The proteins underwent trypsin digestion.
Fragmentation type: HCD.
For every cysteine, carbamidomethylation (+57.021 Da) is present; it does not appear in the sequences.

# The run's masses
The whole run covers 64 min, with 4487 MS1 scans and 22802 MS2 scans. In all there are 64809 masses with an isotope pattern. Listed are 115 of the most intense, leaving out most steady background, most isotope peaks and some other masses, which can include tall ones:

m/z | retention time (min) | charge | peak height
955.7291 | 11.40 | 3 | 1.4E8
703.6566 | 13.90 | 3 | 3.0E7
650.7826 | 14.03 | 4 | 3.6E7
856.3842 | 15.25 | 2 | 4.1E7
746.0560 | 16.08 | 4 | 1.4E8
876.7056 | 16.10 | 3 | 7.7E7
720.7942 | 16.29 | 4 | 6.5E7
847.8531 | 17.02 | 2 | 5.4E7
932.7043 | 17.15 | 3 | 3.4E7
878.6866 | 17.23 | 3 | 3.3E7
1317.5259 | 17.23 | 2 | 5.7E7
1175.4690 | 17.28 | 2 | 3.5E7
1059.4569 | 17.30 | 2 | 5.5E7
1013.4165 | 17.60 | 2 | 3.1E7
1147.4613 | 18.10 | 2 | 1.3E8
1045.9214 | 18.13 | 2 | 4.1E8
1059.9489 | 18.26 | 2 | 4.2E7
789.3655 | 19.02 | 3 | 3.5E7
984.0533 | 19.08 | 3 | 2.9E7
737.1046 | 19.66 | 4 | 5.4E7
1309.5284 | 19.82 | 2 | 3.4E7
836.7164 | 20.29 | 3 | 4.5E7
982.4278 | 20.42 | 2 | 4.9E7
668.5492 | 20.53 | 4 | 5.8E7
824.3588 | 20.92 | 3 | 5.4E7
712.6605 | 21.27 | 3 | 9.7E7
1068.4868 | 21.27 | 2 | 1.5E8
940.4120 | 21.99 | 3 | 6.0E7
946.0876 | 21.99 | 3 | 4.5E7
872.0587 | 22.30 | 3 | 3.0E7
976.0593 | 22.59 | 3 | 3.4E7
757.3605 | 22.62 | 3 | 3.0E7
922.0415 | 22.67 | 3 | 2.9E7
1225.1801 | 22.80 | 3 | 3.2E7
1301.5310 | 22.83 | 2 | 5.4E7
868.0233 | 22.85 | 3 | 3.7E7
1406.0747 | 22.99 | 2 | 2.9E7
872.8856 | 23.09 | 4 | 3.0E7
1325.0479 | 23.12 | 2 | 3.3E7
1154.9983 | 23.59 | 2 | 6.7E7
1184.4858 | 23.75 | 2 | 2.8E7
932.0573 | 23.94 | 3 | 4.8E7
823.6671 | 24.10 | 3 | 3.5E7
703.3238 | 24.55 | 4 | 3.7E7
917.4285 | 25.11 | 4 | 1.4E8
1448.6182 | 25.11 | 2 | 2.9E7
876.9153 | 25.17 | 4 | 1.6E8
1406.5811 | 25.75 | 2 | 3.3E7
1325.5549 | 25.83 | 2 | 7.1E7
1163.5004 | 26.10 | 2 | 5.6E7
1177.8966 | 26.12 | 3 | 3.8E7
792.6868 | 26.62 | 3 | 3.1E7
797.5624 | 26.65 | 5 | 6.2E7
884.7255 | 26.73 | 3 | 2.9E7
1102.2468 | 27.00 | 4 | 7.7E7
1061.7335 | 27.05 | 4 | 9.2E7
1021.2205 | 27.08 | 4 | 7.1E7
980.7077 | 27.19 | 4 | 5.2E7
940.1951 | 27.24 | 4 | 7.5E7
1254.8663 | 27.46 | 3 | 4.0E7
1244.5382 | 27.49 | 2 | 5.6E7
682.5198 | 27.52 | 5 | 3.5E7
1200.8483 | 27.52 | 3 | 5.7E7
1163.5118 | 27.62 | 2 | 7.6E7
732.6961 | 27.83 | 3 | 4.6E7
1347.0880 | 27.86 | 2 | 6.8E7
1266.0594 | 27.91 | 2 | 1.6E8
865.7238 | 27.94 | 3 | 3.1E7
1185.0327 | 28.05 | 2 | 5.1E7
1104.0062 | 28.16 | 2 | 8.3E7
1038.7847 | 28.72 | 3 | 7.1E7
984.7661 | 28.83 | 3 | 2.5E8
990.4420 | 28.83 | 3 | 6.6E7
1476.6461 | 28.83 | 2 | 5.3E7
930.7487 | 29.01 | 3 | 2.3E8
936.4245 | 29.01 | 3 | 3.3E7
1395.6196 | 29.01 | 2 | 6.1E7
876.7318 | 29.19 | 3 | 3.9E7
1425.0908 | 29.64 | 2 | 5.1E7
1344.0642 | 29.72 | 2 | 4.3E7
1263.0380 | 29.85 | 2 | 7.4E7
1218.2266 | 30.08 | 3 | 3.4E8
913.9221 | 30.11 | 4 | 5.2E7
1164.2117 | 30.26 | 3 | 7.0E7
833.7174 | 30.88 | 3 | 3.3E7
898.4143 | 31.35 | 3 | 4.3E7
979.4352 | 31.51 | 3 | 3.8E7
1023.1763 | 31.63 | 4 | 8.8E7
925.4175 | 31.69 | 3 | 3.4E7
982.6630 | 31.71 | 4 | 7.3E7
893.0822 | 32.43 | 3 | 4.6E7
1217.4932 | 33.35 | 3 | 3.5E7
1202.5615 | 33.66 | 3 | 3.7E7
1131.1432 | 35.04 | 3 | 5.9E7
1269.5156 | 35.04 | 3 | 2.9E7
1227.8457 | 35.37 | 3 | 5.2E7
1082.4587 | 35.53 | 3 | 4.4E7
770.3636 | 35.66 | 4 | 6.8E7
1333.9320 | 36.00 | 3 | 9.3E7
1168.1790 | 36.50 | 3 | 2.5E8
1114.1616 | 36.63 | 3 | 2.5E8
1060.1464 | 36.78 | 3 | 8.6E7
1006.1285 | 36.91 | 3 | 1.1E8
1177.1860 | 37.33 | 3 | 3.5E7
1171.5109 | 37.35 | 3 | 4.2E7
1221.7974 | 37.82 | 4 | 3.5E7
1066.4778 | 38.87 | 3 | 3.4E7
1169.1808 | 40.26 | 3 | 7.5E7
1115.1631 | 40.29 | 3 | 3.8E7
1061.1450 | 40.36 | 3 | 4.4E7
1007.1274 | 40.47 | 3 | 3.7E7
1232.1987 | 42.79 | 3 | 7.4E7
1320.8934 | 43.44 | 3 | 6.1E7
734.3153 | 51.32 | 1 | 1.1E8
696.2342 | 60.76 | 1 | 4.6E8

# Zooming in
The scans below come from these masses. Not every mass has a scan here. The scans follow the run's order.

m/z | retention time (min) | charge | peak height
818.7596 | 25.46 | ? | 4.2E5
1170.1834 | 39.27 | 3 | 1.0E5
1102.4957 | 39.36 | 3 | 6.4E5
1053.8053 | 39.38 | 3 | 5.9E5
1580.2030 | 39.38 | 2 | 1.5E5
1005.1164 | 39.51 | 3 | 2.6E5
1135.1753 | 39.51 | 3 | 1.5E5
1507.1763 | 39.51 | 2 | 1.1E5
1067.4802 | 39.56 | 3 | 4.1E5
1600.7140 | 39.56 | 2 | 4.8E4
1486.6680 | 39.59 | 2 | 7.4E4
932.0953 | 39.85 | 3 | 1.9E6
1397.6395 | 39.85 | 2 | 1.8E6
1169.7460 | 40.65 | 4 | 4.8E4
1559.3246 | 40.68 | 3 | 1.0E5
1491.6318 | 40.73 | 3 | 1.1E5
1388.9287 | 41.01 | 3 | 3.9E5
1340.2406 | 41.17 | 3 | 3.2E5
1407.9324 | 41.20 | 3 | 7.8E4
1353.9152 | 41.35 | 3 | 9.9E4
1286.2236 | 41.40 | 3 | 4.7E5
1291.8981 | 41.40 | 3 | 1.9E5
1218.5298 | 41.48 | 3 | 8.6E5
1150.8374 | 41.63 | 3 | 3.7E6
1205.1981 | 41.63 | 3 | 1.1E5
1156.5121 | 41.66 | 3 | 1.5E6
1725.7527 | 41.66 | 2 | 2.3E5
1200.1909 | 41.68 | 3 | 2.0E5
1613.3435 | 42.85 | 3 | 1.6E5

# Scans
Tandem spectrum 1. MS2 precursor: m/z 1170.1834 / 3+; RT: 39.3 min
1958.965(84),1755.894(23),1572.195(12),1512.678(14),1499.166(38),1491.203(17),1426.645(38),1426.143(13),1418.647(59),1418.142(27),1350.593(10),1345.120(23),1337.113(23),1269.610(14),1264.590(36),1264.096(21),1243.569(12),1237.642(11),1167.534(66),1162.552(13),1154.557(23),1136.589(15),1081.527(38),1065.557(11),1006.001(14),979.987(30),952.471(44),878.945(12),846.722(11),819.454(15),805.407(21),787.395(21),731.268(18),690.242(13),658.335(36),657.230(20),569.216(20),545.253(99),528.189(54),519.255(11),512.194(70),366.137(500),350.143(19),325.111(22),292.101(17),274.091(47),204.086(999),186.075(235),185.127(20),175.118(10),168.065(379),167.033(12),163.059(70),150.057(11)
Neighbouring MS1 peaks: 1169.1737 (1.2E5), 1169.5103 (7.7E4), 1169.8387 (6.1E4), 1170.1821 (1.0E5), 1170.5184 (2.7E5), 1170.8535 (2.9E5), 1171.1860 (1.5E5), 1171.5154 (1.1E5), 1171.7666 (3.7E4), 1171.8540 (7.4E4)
Plausible peptides:
- YLGNATAIFFLPDEGK with an N-glycan of about 1753 Da, composition not settled - high, 90%
Labelled peaks:
545.253  y5
658.335  y6
805.407  y7
952.471  y8
1065.557  y9
1136.589  y10
1237.642  y11
519.255  b5
787.395  b8-NH3
1081.527  b10-NH3
168.065  ox HexNAc-2H2O
186.075  ox HexNAc-H2O
204.086  ox HexNAc
366.137  ox HexHexNAc
512.194  ox HexHexNAcFuc
528.189  ox Hex2HexNAc
979.987  Y1 2+
1154.557  Y2+Fuc 2+
1162.552  Y3 2+
1243.569  Y4 2+
1755.894  Y0
1958.965  Y1
185.127  AI internal

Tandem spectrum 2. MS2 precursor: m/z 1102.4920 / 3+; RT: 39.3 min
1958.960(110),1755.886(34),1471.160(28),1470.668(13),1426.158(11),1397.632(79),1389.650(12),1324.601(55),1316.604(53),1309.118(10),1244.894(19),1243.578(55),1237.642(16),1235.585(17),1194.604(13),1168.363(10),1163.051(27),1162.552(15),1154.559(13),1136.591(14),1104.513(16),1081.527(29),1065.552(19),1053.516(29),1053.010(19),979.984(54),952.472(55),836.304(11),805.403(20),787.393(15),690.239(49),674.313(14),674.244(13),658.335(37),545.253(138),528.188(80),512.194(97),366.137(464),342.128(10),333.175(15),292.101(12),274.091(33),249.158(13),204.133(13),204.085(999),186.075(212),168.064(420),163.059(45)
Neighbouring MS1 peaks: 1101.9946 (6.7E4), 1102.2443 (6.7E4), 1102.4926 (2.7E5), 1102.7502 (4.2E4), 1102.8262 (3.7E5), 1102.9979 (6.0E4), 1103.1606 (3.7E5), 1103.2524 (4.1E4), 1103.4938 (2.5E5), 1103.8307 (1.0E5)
Plausible peptides:
- YLGNATAIFFLPDEGK carrying about 1550 Da of N-glycan of unsettled composition - high, 90%
Labelled peaks:
204.133  y2
333.175  y3
545.253  y5
658.335  y6
805.403  y7
952.472  y8
1065.552  y9
1136.591  y10
1237.642  y11
674.313  b7-NH3
787.393  b8-NH3
1081.527  b10-NH3
1194.604  b11-NH3
249.158  a2
168.064  ox HexNAc-2H2O
186.075  ox HexNAc-H2O
204.085  ox HexNAc
366.137  ox HexHexNAc
512.194  ox HexHexNAcFuc
528.188  ox Hex2HexNAc
979.984  Y1 2+
1053.010  Y1+Fuc 2+
1154.559  Y2+Fuc 2+
1162.552  Y3 2+
1243.578  Y4 2+
1324.601  Y5 2+
1755.886  Y0
1958.960  Y1
342.128  PDE internal
1053.516  Y1+Fuc 2+ 13C
1163.051  Y3 2+ 13C

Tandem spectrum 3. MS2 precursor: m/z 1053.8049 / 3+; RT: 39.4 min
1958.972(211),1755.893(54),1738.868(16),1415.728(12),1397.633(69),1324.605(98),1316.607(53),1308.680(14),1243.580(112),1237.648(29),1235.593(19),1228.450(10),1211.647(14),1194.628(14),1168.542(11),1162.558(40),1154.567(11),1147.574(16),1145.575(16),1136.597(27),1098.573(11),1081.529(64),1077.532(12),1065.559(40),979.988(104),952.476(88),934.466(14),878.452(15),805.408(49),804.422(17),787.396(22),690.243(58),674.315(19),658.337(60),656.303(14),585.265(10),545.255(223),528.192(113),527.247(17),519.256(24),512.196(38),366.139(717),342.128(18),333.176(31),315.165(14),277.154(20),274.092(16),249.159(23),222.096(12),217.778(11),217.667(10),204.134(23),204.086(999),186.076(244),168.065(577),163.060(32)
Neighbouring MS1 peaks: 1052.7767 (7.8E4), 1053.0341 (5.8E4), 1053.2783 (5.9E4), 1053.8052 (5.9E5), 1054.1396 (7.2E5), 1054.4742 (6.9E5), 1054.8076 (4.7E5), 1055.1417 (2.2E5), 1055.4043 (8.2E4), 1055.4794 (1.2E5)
Plausible peptides:
- YLGN[Glycan:HexNAc3Hex4Fuc1]ATAIFFLPDEGK - high, 90%
Labelled peaks:
204.134  y2
333.176  y3
545.255  y5
658.337  y6
805.408  y7
952.476  y8
1065.559  y9
1136.597  y10
1237.648  y11
277.154  b2
519.256  b5
804.422  b8
1211.647  b11
315.165  y3-H2O
527.247  y5-H2O
674.315  b7-NH3
787.396  b8-NH3
934.466  b9-NH3
1081.529  b10-NH3
1194.628  b11-NH3
249.159  a2
168.065  ox HexNAc-2H2O
186.076  ox HexNAc-H2O
204.086  ox HexNAc
366.139  ox HexHexNAc
512.196  ox HexHexNAcFuc
528.192  ox Hex2HexNAc
878.452  Y0 2+
979.988  Y1 2+
1154.567  Y2+Fuc 2+
1162.558  Y3 2+
1243.580  Y4 2+
1324.605  Y5 2+
1755.893  Y0
1958.972  Y1
342.128  PDE internal

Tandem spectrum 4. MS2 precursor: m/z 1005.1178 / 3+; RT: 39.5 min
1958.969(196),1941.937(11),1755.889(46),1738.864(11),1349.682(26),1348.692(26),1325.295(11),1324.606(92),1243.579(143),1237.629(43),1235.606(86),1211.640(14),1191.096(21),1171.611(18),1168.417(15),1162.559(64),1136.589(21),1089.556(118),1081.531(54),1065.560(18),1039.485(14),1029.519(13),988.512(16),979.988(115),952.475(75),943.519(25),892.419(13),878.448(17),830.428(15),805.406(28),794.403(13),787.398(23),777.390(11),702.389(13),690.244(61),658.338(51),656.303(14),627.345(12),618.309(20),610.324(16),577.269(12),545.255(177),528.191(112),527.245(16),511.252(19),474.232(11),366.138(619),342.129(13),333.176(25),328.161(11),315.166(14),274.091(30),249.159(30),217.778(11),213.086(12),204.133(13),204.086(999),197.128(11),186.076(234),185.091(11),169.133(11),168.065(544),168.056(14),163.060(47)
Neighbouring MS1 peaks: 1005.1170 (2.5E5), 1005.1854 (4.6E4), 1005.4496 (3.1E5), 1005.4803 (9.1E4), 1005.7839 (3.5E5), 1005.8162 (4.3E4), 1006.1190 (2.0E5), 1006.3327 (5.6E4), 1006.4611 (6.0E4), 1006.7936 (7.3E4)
Plausible peptides:
- YLGN[Glycan:HexNAc3Hex4]ATAIFFLPDEGK - high, 90%
Labelled peaks:
204.133  y2
333.176  y3
545.255  y5
658.338  y6
805.406  y7
952.475  y8
1065.560  y9
1136.589  y10
1211.640  b11
315.166  y3-H2O
527.245  y5-H2O
610.324  y11-H2O 2+
787.398  b8-NH3
1081.531  b10-NH3
249.159  a2
168.065  ox HexNAc-2H2O
186.076  ox HexNAc-H2O
204.086  ox HexNAc
366.138  ox HexHexNAc
528.191  ox Hex2HexNAc
878.448  Y0 2+
979.988  Y1 2+
1162.559  Y3 2+
1243.579  Y4 2+
1324.606  Y5 2+
1755.889  Y0
1958.969  Y1
185.091  PD-CO internal
213.086  PD internal
342.129  PDE internal

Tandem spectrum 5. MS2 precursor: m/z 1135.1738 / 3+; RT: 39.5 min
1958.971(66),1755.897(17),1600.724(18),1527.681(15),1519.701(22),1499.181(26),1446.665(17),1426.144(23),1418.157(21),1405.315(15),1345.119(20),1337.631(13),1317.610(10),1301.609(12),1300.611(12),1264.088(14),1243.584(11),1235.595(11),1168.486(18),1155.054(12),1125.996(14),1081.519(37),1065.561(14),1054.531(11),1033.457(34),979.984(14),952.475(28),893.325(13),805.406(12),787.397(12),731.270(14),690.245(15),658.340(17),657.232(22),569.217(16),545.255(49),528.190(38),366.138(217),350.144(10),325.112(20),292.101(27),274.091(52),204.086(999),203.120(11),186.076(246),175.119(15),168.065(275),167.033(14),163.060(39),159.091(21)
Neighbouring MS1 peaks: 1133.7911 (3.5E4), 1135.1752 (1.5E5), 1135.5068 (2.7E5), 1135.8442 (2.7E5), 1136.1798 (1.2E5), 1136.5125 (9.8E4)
Plausible peptides:
- YLGNATAIFFLPDEGK with an N-glycan of about 1648 Da, composition not settled - high, 90%
Labelled peaks:
545.255  y5
658.340  y6
805.406  y7
952.475  y8
1065.561  y9
787.397  b8-NH3
168.065  ox HexNAc-2H2O
186.076  ox HexNAc-H2O
204.086  ox HexNAc
366.138  ox HexHexNAc
528.190  ox Hex2HexNAc
979.984  Y1 2+
1243.584  Y4 2+
1755.897  Y0
1958.971  Y1

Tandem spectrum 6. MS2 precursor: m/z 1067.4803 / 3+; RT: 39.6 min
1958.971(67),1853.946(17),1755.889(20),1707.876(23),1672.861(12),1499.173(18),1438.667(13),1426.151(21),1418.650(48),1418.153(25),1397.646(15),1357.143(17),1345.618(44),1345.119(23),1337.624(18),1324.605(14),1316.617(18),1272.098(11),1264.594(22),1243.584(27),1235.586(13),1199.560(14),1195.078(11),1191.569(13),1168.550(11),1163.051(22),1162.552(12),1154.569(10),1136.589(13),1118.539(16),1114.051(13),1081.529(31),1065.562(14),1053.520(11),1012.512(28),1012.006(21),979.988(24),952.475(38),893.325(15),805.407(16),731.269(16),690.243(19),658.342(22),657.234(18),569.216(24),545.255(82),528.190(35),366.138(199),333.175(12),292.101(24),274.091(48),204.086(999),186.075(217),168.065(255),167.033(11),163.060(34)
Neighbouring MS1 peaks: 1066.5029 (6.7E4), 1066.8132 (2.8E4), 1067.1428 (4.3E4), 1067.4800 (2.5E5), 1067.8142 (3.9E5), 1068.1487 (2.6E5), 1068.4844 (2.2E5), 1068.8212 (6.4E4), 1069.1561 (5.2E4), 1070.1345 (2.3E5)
Plausible peptides:
- YLGNATAIFFLPDEGK carrying about 1445 Da of N-glycan of unsettled composition - high, 90%
Labelled peaks:
333.175  y3
545.255  y5
658.342  y6
805.407  y7
952.475  y8
1065.562  y9
1136.589  y10
1081.529  b10-NH3
168.065  ox HexNAc-2H2O
186.075  ox HexNAc-H2O
204.086  ox HexNAc
366.138  ox HexHexNAc
528.190  ox Hex2HexNAc
979.988  Y1 2+
1154.569  Y2+Fuc 2+
1162.552  Y3 2+
1243.584  Y4 2+
1324.605  Y5 2+
1755.889  Y0
1958.971  Y1
1163.051  Y3 2+ 13C

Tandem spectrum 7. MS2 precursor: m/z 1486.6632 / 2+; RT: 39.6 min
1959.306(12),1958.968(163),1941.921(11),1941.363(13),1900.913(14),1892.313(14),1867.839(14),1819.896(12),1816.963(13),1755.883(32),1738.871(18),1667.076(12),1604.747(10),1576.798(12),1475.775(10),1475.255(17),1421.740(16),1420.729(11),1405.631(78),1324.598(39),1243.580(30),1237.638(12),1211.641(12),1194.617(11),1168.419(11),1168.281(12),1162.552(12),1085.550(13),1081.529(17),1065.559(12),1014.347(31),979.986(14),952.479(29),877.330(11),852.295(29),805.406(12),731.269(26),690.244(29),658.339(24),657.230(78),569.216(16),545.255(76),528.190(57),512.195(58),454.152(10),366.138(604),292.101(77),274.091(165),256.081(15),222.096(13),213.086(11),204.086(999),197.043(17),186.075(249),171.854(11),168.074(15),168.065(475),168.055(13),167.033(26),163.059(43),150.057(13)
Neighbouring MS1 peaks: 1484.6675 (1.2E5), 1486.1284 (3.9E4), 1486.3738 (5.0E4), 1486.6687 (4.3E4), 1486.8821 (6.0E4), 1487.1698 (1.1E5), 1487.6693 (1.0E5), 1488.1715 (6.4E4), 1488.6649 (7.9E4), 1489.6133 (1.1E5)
Plausible peptides:
- YLGNATAIFFLPDEGK carrying about 1216 Da of N-glycan of unsettled composition - high, 90%
Labelled peaks:
545.255  y5
658.339  y6
805.406  y7
952.479  y8
1065.559  y9
1237.638  y11
1211.641  b11
1081.529  b10-NH3
1194.617  b11-NH3
168.065  ox HexNAc-2H2O
186.075  ox HexNAc-H2O
204.086  ox HexNAc
366.138  ox HexHexNAc
528.190  ox Hex2HexNAc
979.986  Y1 2+
1162.552  Y3 2+
1243.580  Y4 2+
1324.598  Y5 2+
1755.883  Y0
1958.968  Y1
213.086  PD internal

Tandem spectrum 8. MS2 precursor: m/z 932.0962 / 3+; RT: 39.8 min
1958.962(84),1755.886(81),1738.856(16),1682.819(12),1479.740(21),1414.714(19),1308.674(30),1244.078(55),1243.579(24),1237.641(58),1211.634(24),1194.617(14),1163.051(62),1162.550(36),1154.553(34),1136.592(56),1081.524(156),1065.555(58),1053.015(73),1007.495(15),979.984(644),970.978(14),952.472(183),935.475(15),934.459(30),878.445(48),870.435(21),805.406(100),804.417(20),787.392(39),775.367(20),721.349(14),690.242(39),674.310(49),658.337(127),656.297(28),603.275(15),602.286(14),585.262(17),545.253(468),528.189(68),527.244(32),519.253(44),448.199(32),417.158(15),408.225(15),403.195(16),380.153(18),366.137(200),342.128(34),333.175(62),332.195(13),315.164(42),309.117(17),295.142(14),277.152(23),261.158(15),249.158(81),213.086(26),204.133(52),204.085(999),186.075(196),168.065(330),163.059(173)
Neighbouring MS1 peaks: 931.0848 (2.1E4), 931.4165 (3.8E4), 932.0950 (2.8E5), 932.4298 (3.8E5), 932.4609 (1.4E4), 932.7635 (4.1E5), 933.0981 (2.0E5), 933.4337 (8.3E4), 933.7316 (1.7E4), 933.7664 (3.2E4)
Plausible peptides:
- YLGN[Glycan:HexNAc2Hex3Fuc1]ATAIFFLPDEGK - high, 90%
Labelled peaks:
204.133  y2
333.175  y3
448.199  y4
545.253  y5
658.337  y6
805.406  y7
952.472  y8
1065.555  y9
1136.592  y10
1237.641  y11
1479.740  y14
277.152  b2
519.253  b5
804.417  b8
1211.634  b11
315.164  y3-H2O
527.244  y5-H2O
602.286  b6-H2O
603.275  b6-NH3
674.310  b7-NH3
787.392  b8-NH3
934.459  b9-NH3
1081.524  b10-NH3
1194.617  b11-NH3
249.158  a2
168.065  ox HexNAc-2H2O
186.075  ox HexNAc-H2O
204.085  ox HexNAc
366.137  ox HexHexNAc
528.189  ox Hex2HexNAc
721.349  Y2 3+
775.367  Y3 3+
878.445  Y0 2+
979.984  Y1 2+
1053.015  Y1+Fuc 2+
1154.553  Y2+Fuc 2+
1162.550  Y3 2+
1243.579  Y4 2+
1755.886  Y0
1958.962  Y1
213.086  PD internal
261.158  IF internal
295.142  FF internal
332.195  AIF internal
342.128  PDE internal
408.225  IFF internal
1163.051  Y3 2+ 13C
1244.078  Y4 2+ 13C

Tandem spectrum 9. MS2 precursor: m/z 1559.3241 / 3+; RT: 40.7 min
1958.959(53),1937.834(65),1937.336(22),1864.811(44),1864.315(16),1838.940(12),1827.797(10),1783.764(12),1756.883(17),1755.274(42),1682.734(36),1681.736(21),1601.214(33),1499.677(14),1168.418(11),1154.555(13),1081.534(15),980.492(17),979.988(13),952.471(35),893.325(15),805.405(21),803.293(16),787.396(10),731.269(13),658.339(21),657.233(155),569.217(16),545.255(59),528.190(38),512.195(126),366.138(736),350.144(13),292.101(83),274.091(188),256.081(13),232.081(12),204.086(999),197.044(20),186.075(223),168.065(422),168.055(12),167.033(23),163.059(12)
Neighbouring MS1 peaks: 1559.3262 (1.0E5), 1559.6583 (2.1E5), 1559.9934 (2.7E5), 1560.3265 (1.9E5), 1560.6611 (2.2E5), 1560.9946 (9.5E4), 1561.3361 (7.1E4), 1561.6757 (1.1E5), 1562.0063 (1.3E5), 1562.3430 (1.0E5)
Plausible peptides:
- YLGN[Glycan:HexNAc6Hex6Fuc1NeuAc2]ATAIFFLPDEGK selected as M+1 - high, 90%
Labelled peaks:
545.255  y5
658.339  y6
805.405  y7
952.471  y8
787.396  b8-NH3
1081.534  b10-NH3
168.065  ox HexNAc-2H2O
186.075  ox HexNAc-H2O
204.086  ox HexNAc
274.091  ox NeuAc-H2O
292.101  ox NeuAc
366.138  ox HexHexNAc
512.195  ox HexHexNAcFuc
528.190  ox Hex2HexNAc
657.233  ox HexHexNAcNeuAc
979.988  Y1 2+
1154.555  Y2+Fuc 2+
1958.959  Y1
980.492  Y1 2+ 13C

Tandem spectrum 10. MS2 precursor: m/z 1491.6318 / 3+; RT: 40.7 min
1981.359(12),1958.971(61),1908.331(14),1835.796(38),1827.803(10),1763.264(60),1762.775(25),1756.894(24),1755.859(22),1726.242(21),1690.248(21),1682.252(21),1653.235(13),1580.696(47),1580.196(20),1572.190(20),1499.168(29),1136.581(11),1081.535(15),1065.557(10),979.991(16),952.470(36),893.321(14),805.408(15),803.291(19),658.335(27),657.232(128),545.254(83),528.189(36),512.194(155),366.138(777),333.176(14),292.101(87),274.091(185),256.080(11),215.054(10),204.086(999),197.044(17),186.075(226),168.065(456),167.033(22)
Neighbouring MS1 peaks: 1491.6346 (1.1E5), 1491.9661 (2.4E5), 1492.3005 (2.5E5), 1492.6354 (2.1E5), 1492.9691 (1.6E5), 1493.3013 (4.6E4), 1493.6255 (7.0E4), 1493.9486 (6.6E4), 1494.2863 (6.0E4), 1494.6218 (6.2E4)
Plausible peptides: unknown

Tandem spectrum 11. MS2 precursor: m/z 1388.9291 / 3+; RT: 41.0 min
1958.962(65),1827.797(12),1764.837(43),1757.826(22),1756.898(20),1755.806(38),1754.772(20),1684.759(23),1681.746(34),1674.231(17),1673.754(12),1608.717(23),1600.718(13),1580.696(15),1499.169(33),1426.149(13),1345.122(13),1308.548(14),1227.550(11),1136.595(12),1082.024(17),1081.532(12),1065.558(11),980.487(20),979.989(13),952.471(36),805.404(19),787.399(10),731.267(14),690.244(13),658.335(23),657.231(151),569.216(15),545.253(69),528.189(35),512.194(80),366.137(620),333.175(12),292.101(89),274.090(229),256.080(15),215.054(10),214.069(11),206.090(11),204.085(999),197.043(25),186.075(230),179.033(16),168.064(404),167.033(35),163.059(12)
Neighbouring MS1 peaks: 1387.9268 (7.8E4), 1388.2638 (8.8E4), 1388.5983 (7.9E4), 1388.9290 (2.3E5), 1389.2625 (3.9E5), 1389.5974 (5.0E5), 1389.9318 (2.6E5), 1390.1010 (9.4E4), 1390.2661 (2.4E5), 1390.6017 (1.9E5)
Plausible peptides: unassigned

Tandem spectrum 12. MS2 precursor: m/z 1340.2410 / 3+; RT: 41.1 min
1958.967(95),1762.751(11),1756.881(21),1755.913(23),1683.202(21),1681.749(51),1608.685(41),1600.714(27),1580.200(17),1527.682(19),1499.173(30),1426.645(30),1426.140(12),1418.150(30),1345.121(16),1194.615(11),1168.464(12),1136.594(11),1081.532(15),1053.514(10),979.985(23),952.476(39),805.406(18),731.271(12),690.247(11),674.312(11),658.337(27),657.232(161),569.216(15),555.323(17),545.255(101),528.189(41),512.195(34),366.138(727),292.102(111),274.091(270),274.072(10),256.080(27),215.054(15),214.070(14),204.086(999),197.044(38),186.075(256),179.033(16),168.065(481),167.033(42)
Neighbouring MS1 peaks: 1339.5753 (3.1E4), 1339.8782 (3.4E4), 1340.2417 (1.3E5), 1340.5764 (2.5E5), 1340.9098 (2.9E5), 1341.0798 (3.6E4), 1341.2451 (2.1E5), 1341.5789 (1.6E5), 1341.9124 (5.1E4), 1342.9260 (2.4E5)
Plausible peptides: not identified

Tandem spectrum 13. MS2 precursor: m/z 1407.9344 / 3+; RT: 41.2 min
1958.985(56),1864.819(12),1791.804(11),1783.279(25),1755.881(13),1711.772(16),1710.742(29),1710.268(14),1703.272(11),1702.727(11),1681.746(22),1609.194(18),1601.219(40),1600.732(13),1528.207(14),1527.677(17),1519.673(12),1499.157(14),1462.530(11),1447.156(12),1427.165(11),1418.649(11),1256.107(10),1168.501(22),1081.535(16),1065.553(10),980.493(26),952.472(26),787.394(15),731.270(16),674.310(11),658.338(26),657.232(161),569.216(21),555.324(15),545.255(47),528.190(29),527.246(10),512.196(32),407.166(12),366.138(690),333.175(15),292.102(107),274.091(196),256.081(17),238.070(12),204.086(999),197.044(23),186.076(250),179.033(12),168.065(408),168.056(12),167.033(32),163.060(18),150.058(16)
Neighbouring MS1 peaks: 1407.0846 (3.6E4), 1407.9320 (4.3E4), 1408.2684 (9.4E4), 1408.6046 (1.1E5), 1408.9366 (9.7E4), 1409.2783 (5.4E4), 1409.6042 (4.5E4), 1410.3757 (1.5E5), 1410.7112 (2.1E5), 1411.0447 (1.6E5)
Plausible peptides:
- YLGN[Glycan:HexNAc6Hex5Fuc1NeuAc1]ATAIFFLPDEGK - high, 90%
Labelled peaks:
333.175  y3
545.255  y5
658.338  y6
952.472  y8
1065.553  y9
527.246  y5-H2O
674.310  b7-NH3
787.394  b8-NH3
1081.535  b10-NH3
168.065  ox HexNAc-2H2O
186.076  ox HexNAc-H2O
204.086  ox HexNAc
274.091  ox NeuAc-H2O
292.102  ox NeuAc
366.138  ox HexHexNAc
512.196  ox HexHexNAcFuc
528.190  ox Hex2HexNAc
657.232  ox HexHexNAcNeuAc
1755.881  Y0
1958.985  Y1

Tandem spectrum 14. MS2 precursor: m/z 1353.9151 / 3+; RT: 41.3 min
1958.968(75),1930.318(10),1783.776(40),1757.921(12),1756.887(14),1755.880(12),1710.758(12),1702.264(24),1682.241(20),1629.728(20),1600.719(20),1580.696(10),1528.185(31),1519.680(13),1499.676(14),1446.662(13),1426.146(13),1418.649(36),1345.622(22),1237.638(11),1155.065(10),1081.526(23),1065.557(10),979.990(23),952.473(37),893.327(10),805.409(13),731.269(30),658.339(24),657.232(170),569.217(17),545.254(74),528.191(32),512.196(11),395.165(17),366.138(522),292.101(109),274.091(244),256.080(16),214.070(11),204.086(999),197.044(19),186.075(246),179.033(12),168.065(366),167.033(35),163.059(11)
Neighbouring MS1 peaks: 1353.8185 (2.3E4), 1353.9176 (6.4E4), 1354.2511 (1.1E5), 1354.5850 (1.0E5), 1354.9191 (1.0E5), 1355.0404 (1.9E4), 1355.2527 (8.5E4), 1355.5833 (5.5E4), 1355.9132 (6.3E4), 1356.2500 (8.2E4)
Plausible peptides:
- YLGN[Glycan:HexNAc6Hex4Fuc1NeuAc1]ATAIFFLPDEGK - high, 90%
Labelled peaks:
545.254  y5
658.339  y6
805.409  y7
952.473  y8
1065.557  y9
1237.638  y11
1081.526  b10-NH3
168.065  ox HexNAc-2H2O
186.075  ox HexNAc-H2O
204.086  ox HexNAc
274.091  ox NeuAc-H2O
292.101  ox NeuAc
366.138  ox HexHexNAc
512.196  ox HexHexNAcFuc
528.191  ox Hex2HexNAc
657.232  ox HexHexNAcNeuAc
979.990  Y1 2+
1755.880  Y0
1958.968  Y1
1756.887  Y0 13C

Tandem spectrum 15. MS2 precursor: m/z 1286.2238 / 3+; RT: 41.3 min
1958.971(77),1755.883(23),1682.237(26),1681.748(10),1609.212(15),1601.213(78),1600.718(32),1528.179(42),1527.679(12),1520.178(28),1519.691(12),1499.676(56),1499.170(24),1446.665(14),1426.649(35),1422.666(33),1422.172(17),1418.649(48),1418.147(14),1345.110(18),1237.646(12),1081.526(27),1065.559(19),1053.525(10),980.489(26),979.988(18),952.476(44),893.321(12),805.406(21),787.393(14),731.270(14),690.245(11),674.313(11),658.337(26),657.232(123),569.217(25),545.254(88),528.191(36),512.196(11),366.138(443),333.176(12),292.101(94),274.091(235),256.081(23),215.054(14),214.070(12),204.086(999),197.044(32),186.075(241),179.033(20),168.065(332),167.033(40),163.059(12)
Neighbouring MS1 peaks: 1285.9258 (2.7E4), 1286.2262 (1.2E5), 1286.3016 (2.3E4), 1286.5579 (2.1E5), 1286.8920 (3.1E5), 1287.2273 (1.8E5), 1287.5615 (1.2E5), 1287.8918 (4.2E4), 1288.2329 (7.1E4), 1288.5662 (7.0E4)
Plausible peptides:
- YLGN[Glycan:HexNAc5Hex4Fuc1NeuAc1]ATAIFFLPDEGK - high, 90%
Labelled peaks:
333.176  y3
545.254  y5
658.337  y6
805.406  y7
952.476  y8
1065.559  y9
1237.646  y11
674.313  b7-NH3
787.393  b8-NH3
1081.526  b10-NH3
168.065  ox HexNAc-2H2O
186.075  ox HexNAc-H2O
204.086  ox HexNAc
274.091  ox NeuAc-H2O
292.101  ox NeuAc
366.138  ox HexHexNAc
512.196  ox HexHexNAcFuc
528.191  ox Hex2HexNAc
657.232  ox HexHexNAcNeuAc
979.988  Y1 2+
1755.883  Y0
1958.971  Y1
980.489  Y1 2+ 13C

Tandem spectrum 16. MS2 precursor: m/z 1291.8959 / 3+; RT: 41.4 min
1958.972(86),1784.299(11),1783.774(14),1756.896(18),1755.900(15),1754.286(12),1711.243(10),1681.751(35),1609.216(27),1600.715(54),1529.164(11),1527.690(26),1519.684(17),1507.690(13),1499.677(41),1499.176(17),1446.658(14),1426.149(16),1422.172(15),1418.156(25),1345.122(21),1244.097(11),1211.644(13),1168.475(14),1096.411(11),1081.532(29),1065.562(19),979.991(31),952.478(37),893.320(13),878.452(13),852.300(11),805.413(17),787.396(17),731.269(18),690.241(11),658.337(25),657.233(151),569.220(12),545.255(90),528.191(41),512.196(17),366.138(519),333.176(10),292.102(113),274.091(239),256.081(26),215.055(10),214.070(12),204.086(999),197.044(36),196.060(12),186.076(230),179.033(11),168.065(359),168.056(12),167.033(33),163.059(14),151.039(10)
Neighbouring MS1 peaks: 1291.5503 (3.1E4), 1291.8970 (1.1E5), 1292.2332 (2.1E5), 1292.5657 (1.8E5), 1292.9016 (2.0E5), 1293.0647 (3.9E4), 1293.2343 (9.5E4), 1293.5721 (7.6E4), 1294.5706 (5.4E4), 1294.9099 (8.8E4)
Plausible peptides:
- YLGNATAIFFLPDEGK with an N-glycan of about 2118 Da, composition not settled - high, 90%
Labelled peaks:
333.176  y3
545.255  y5
658.337  y6
805.413  y7
952.478  y8
1065.562  y9
1211.644  b11
787.396  b8-NH3
1081.532  b10-NH3
168.065  ox HexNAc-2H2O
186.076  ox HexNAc-H2O
204.086  ox HexNAc
366.138  ox HexHexNAc
512.196  ox HexHexNAcFuc
528.191  ox Hex2HexNAc
878.452  Y0 2+
979.991  Y1 2+
1755.900  Y0
1958.972  Y1
1756.896  Y0 13C

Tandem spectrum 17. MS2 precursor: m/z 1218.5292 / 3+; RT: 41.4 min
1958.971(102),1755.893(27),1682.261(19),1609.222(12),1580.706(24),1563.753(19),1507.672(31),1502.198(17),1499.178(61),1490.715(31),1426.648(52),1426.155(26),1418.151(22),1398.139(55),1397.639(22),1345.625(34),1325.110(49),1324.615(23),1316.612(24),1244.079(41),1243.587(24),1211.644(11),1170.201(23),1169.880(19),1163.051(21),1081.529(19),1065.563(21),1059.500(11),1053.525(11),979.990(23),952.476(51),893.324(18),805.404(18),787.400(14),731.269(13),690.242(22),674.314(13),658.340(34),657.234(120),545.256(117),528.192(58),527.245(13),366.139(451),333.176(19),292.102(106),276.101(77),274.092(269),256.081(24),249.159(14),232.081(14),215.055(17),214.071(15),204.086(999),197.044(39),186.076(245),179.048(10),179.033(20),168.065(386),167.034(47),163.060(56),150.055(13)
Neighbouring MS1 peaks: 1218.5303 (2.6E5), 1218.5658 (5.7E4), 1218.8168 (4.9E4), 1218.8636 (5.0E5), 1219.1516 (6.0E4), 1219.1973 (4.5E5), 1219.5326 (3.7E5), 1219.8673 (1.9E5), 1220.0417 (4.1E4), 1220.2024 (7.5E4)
Plausible peptides:
- YLGNATAIFFLPDEGK with an N-glycan of about 1898 Da, composition not settled - high, 90%
Labelled peaks:
333.176  y3
545.256  y5
658.340  y6
805.404  y7
952.476  y8
1065.563  y9
1211.644  b11
527.245  y5-H2O
674.314  b7-NH3
787.400  b8-NH3
1081.529  b10-NH3
249.159  a2
168.065  ox HexNAc-2H2O
186.076  ox HexNAc-H2O
204.086  ox HexNAc
274.092  ox NeuAc-H2O
292.102  ox NeuAc
366.139  ox HexHexNAc
528.192  ox Hex2HexNAc
657.234  ox HexHexNAcNeuAc
979.990  Y1 2+
1243.587  Y4 2+
1324.615  Y5 2+
1755.893  Y0
1958.971  Y1
1244.079  Y4 2+ 13C
1325.110  Y5 2+ 13C

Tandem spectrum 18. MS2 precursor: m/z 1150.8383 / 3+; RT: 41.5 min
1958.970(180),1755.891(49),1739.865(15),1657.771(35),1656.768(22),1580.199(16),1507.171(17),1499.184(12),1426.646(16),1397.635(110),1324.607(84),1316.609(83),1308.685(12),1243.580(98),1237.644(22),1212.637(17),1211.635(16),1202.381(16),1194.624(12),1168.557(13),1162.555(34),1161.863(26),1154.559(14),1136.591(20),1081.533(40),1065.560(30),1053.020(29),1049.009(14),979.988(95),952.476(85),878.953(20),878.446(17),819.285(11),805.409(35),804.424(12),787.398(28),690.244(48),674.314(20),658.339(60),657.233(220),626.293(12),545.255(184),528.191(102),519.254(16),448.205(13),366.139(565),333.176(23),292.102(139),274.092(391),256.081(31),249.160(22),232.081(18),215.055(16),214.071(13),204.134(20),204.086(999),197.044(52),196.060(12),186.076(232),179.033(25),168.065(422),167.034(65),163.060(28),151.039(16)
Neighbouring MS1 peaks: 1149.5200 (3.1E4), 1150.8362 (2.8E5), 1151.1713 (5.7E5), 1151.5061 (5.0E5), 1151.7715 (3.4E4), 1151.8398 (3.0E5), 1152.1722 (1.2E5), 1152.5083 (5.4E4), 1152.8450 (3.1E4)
Plausible peptides:
- YLGN[Glycan:HexNAc3Hex4Fuc1NeuAc1]ATAIFFLPDEGK - high, 90%
Labelled peaks:
204.134  y2
333.176  y3
448.205  y4
545.255  y5
658.339  y6
805.409  y7
952.476  y8
1065.560  y9
1136.591  y10
1237.644  y11
519.254  b5
804.424  b8
1211.635  b11
1308.685  b12
674.314  b7-NH3
787.398  b8-NH3
1081.533  b10-NH3
1194.624  b11-NH3
249.160  a2
168.065  ox HexNAc-2H2O
186.076  ox HexNAc-H2O
204.086  ox HexNAc
274.092  ox NeuAc-H2O
292.102  ox NeuAc
366.139  ox HexHexNAc
528.191  ox Hex2HexNAc
657.233  ox HexHexNAcNeuAc
878.446  Y0 2+
979.988  Y1 2+
1053.020  Y1+Fuc 2+
1154.559  Y2+Fuc 2+
1162.555  Y3 2+
1243.580  Y4 2+
1324.607  Y5 2+
1755.891  Y0
1958.970  Y1
878.953  Y0 2+ 13C
1212.637  b11 13C

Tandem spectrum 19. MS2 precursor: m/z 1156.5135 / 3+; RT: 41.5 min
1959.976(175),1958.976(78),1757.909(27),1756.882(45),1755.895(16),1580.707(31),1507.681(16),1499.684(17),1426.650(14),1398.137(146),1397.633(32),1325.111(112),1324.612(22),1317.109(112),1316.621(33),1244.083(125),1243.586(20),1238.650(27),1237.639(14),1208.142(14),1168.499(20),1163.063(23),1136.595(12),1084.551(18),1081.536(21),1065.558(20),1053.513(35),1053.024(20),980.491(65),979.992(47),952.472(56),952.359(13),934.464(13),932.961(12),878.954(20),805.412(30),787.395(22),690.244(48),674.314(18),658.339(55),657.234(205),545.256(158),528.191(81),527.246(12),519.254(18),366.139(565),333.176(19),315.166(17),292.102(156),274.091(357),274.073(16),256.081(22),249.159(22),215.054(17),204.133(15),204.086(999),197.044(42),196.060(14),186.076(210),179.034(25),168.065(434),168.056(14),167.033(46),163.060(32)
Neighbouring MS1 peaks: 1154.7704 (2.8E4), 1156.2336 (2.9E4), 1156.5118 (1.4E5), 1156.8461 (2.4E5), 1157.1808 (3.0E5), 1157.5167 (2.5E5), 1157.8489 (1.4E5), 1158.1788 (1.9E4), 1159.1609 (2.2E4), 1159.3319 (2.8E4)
Plausible peptides:
- YLGNATAIFFLPDEGK carrying about 1712 Da of N-glycan of unsettled composition - high, 90%
Labelled peaks:
204.133  y2
333.176  y3
545.256  y5
658.339  y6
805.412  y7
952.472  y8
1065.558  y9
1136.595  y10
1237.639  y11
519.254  b5
315.166  y3-H2O
527.246  y5-H2O
674.314  b7-NH3
787.395  b8-NH3
934.464  b9-NH3
1081.536  b10-NH3
249.159  a2
168.065  ox HexNAc-2H2O
186.076  ox HexNAc-H2O
204.086  ox HexNAc
366.139  ox HexHexNAc
528.191  ox Hex2HexNAc
979.992  Y1 2+
1053.024  Y1+Fuc 2+
1243.586  Y4 2+
1324.612  Y5 2+
1755.895  Y0
1958.976  Y1
980.491  Y1 2+ 13C
1959.976  Y1 13C

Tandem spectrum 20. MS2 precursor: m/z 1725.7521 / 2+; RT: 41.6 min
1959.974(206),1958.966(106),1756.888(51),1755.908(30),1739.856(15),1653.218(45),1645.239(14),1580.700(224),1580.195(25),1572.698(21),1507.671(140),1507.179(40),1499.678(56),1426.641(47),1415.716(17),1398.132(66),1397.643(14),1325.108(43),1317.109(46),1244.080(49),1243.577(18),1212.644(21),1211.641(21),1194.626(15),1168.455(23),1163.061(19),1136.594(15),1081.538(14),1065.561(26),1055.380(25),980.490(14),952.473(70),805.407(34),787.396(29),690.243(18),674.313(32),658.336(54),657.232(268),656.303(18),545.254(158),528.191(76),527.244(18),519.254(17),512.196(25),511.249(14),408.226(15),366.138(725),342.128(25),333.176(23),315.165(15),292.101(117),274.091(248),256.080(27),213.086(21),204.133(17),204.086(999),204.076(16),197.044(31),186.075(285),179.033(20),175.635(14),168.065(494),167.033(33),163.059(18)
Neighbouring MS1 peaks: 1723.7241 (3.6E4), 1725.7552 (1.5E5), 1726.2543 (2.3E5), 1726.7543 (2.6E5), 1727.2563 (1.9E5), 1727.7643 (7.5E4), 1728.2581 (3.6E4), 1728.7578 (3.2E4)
Plausible peptides:
- YLGN[Glycan:HexNAc3Hex4Fuc1NeuAc1]ATAIFFLPDEGK - high, 90%
Labelled peaks:
204.133  y2
333.176  y3
545.254  y5
658.336  y6
805.407  y7
952.473  y8
1065.561  y9
1136.594  y10
519.254  b5
1211.641  b11
315.165  y3-H2O
527.244  y5-H2O
674.313  b7-NH3
787.396  b8-NH3
1081.538  b10-NH3
168.065  ox HexNAc-2H2O
186.075  ox HexNAc-H2O
204.086  ox HexNAc
274.091  ox NeuAc-H2O
292.101  ox NeuAc
366.138  ox HexHexNAc
512.196  ox HexHexNAcFuc
528.191  ox Hex2HexNAc
657.232  ox HexHexNAcNeuAc
1243.577  Y4 2+
1958.966  Y1
213.086  PD internal
342.128  PDE internal
408.226  IFF internal
1212.644  b11 13C
1244.080  Y4 2+ 13C
1959.974  Y1 13C

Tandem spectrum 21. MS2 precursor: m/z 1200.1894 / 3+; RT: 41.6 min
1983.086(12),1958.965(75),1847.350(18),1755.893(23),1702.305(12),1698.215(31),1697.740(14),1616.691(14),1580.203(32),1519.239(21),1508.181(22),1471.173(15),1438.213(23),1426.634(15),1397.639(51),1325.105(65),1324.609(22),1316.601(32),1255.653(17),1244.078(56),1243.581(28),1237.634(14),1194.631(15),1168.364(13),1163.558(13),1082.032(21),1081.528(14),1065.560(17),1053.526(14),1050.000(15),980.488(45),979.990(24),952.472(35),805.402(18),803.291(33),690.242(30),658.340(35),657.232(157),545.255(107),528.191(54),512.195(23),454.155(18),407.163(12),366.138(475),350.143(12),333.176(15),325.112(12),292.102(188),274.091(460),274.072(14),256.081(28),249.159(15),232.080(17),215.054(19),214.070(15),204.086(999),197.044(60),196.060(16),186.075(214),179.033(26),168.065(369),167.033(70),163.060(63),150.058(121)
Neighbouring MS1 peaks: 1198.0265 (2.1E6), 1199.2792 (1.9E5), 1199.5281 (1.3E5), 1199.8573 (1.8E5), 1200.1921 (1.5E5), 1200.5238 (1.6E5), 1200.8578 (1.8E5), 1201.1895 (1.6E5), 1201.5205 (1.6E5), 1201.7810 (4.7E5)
Plausible peptides:
- YLGNATAIFFLPDEGK with an N-glycan of about 1841 Da, composition not settled, taking the precursor as the M+2 isotope peak - high, 90%
Labelled peaks:
333.176  y3
545.255  y5
658.340  y6
805.402  y7
952.472  y8
1065.560  y9
1237.634  y11
1081.528  b10-NH3
1194.631  b11-NH3
249.159  a2
168.065  ox HexNAc-2H2O
186.075  ox HexNAc-H2O
204.086  ox HexNAc
274.091  ox NeuAc-H2O
292.102  ox NeuAc
366.138  ox HexHexNAc
512.195  ox HexHexNAcFuc
528.191  ox Hex2HexNAc
657.232  ox HexHexNAcNeuAc
979.990  Y1 2+
1243.581  Y4 2+
1324.609  Y5 2+
1755.893  Y0
1958.965  Y1
980.488  Y1 2+ 13C
1244.078  Y4 2+ 13C
1325.105  Y5 2+ 13C

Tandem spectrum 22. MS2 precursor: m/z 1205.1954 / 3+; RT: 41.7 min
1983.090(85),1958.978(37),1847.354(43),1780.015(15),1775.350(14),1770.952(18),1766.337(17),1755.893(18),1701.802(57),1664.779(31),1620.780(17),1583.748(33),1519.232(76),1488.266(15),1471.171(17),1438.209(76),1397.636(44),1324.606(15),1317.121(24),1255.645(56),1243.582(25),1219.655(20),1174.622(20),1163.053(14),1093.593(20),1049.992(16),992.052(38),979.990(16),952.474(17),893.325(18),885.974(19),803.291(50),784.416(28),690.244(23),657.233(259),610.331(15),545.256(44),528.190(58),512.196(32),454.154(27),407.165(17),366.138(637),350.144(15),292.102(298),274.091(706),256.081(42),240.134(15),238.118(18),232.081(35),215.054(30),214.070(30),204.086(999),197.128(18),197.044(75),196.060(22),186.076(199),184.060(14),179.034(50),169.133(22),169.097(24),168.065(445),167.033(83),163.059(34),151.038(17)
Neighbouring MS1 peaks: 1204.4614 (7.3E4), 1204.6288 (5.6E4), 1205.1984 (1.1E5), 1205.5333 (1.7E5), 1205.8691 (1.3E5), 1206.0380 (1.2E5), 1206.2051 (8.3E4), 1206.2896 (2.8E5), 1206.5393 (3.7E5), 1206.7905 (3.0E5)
Plausible peptides: none found

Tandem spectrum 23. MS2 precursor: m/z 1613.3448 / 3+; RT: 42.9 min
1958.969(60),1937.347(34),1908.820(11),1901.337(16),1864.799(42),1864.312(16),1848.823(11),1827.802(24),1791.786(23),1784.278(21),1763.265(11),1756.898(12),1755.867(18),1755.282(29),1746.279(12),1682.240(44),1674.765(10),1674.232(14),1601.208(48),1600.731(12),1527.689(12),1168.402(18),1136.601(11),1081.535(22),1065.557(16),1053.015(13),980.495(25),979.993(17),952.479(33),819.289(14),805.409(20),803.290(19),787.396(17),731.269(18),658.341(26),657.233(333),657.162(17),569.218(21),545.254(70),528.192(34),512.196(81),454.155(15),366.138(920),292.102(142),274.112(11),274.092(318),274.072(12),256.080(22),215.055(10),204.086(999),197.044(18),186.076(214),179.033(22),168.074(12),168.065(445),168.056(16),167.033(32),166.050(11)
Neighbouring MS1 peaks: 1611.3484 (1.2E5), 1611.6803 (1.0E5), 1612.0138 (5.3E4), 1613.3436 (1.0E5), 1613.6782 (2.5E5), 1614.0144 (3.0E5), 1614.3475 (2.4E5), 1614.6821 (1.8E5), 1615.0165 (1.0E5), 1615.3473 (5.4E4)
Plausible peptides:
- YLGN[Glycan:HexNAc6Hex7Fuc1NeuAc2]ATAIFFLPDEGK selected as M+1 - high, 90%
Labelled peaks:
545.254  y5
658.341  y6
805.409  y7
952.479  y8
1065.557  y9
1136.601  y10
787.396  b8-NH3
1081.535  b10-NH3
168.065  ox HexNAc-2H2O
186.076  ox HexNAc-H2O
204.086  ox HexNAc
274.092  ox NeuAc-H2O
292.102  ox NeuAc
366.138  ox HexHexNAc
512.196  ox HexHexNAcFuc
528.192  ox Hex2HexNAc
657.233  ox HexHexNAcNeuAc
979.993  Y1 2+
1053.015  Y1+Fuc 2+
1958.969  Y1
980.495  Y1 2+ 13C

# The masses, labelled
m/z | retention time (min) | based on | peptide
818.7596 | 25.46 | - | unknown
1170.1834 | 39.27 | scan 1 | YLGNATAIFFLPDEGK, glycosylated (about 1753 Da of glycan, composition uncertain)
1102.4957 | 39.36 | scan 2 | YLGNATAIFFLPDEGK plus an N-glycan near 1550 Da; its composition is open
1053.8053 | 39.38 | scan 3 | YLGN[Glycan:HexNAc3Hex4Fuc1]ATAIFFLPDEGK
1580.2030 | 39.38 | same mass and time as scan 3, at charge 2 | YLGN[Glycan:HexNAc3Hex4Fuc1]ATAIFFLPDEGK
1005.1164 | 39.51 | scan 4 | YLGN[Glycan:HexNAc3Hex4]ATAIFFLPDEGK
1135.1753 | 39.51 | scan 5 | YLGNATAIFFLPDEGK with an N-glycan of about 1648 Da, composition not settled
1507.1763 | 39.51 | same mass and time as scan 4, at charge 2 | YLGN[Glycan:HexNAc3Hex4]ATAIFFLPDEGK
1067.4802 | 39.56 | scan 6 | YLGNATAIFFLPDEGK, glycosylated (about 1445 Da of glycan, composition uncertain)
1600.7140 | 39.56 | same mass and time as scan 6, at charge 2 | YLGNATAIFFLPDEGK plus an N-glycan near 1445 Da; its composition is open
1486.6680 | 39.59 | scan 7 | YLGNATAIFFLPDEGK, glycosylated (about 1216 Da of glycan, composition uncertain)
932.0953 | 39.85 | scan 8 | YLGN[Glycan:HexNAc2Hex3Fuc1]ATAIFFLPDEGK
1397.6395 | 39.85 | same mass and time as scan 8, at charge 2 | YLGN[Glycan:HexNAc2Hex3Fuc1]ATAIFFLPDEGK
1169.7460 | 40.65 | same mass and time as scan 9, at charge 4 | YLGN[Glycan:HexNAc6Hex6Fuc1NeuAc2]ATAIFFLPDEGK selected as M+1
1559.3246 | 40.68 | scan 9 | YLGN[Glycan:HexNAc6Hex6Fuc1NeuAc2]ATAIFFLPDEGK selected as M+1
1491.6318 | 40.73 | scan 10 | unknown
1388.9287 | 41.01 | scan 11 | unknown
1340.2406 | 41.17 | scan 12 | unknown
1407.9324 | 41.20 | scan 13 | YLGN[Glycan:HexNAc6Hex5Fuc1NeuAc1]ATAIFFLPDEGK
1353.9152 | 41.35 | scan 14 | YLGN[Glycan:HexNAc6Hex4Fuc1NeuAc1]ATAIFFLPDEGK
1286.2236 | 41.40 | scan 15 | YLGN[Glycan:HexNAc5Hex4Fuc1NeuAc1]ATAIFFLPDEGK
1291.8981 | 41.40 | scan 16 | YLGNATAIFFLPDEGK with an N-glycan of about 2118 Da, composition not settled
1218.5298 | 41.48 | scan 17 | YLGNATAIFFLPDEGK carrying about 1898 Da of N-glycan of unsettled composition
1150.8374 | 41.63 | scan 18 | YLGN[Glycan:HexNAc3Hex4Fuc1NeuAc1]ATAIFFLPDEGK
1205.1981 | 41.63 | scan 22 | unknown
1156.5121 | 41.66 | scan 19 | YLGNATAIFFLPDEGK carrying about 1712 Da of N-glycan of unsettled composition
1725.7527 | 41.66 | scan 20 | YLGN[Glycan:HexNAc3Hex4Fuc1NeuAc1]ATAIFFLPDEGK
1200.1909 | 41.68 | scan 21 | YLGNATAIFFLPDEGK carrying about 1841 Da of N-glycan of unsettled composition, taking the precursor as the M+2 isotope peak
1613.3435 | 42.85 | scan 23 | YLGN[Glycan:HexNAc6Hex7Fuc1NeuAc2]ATAIFFLPDEGK selected as M+1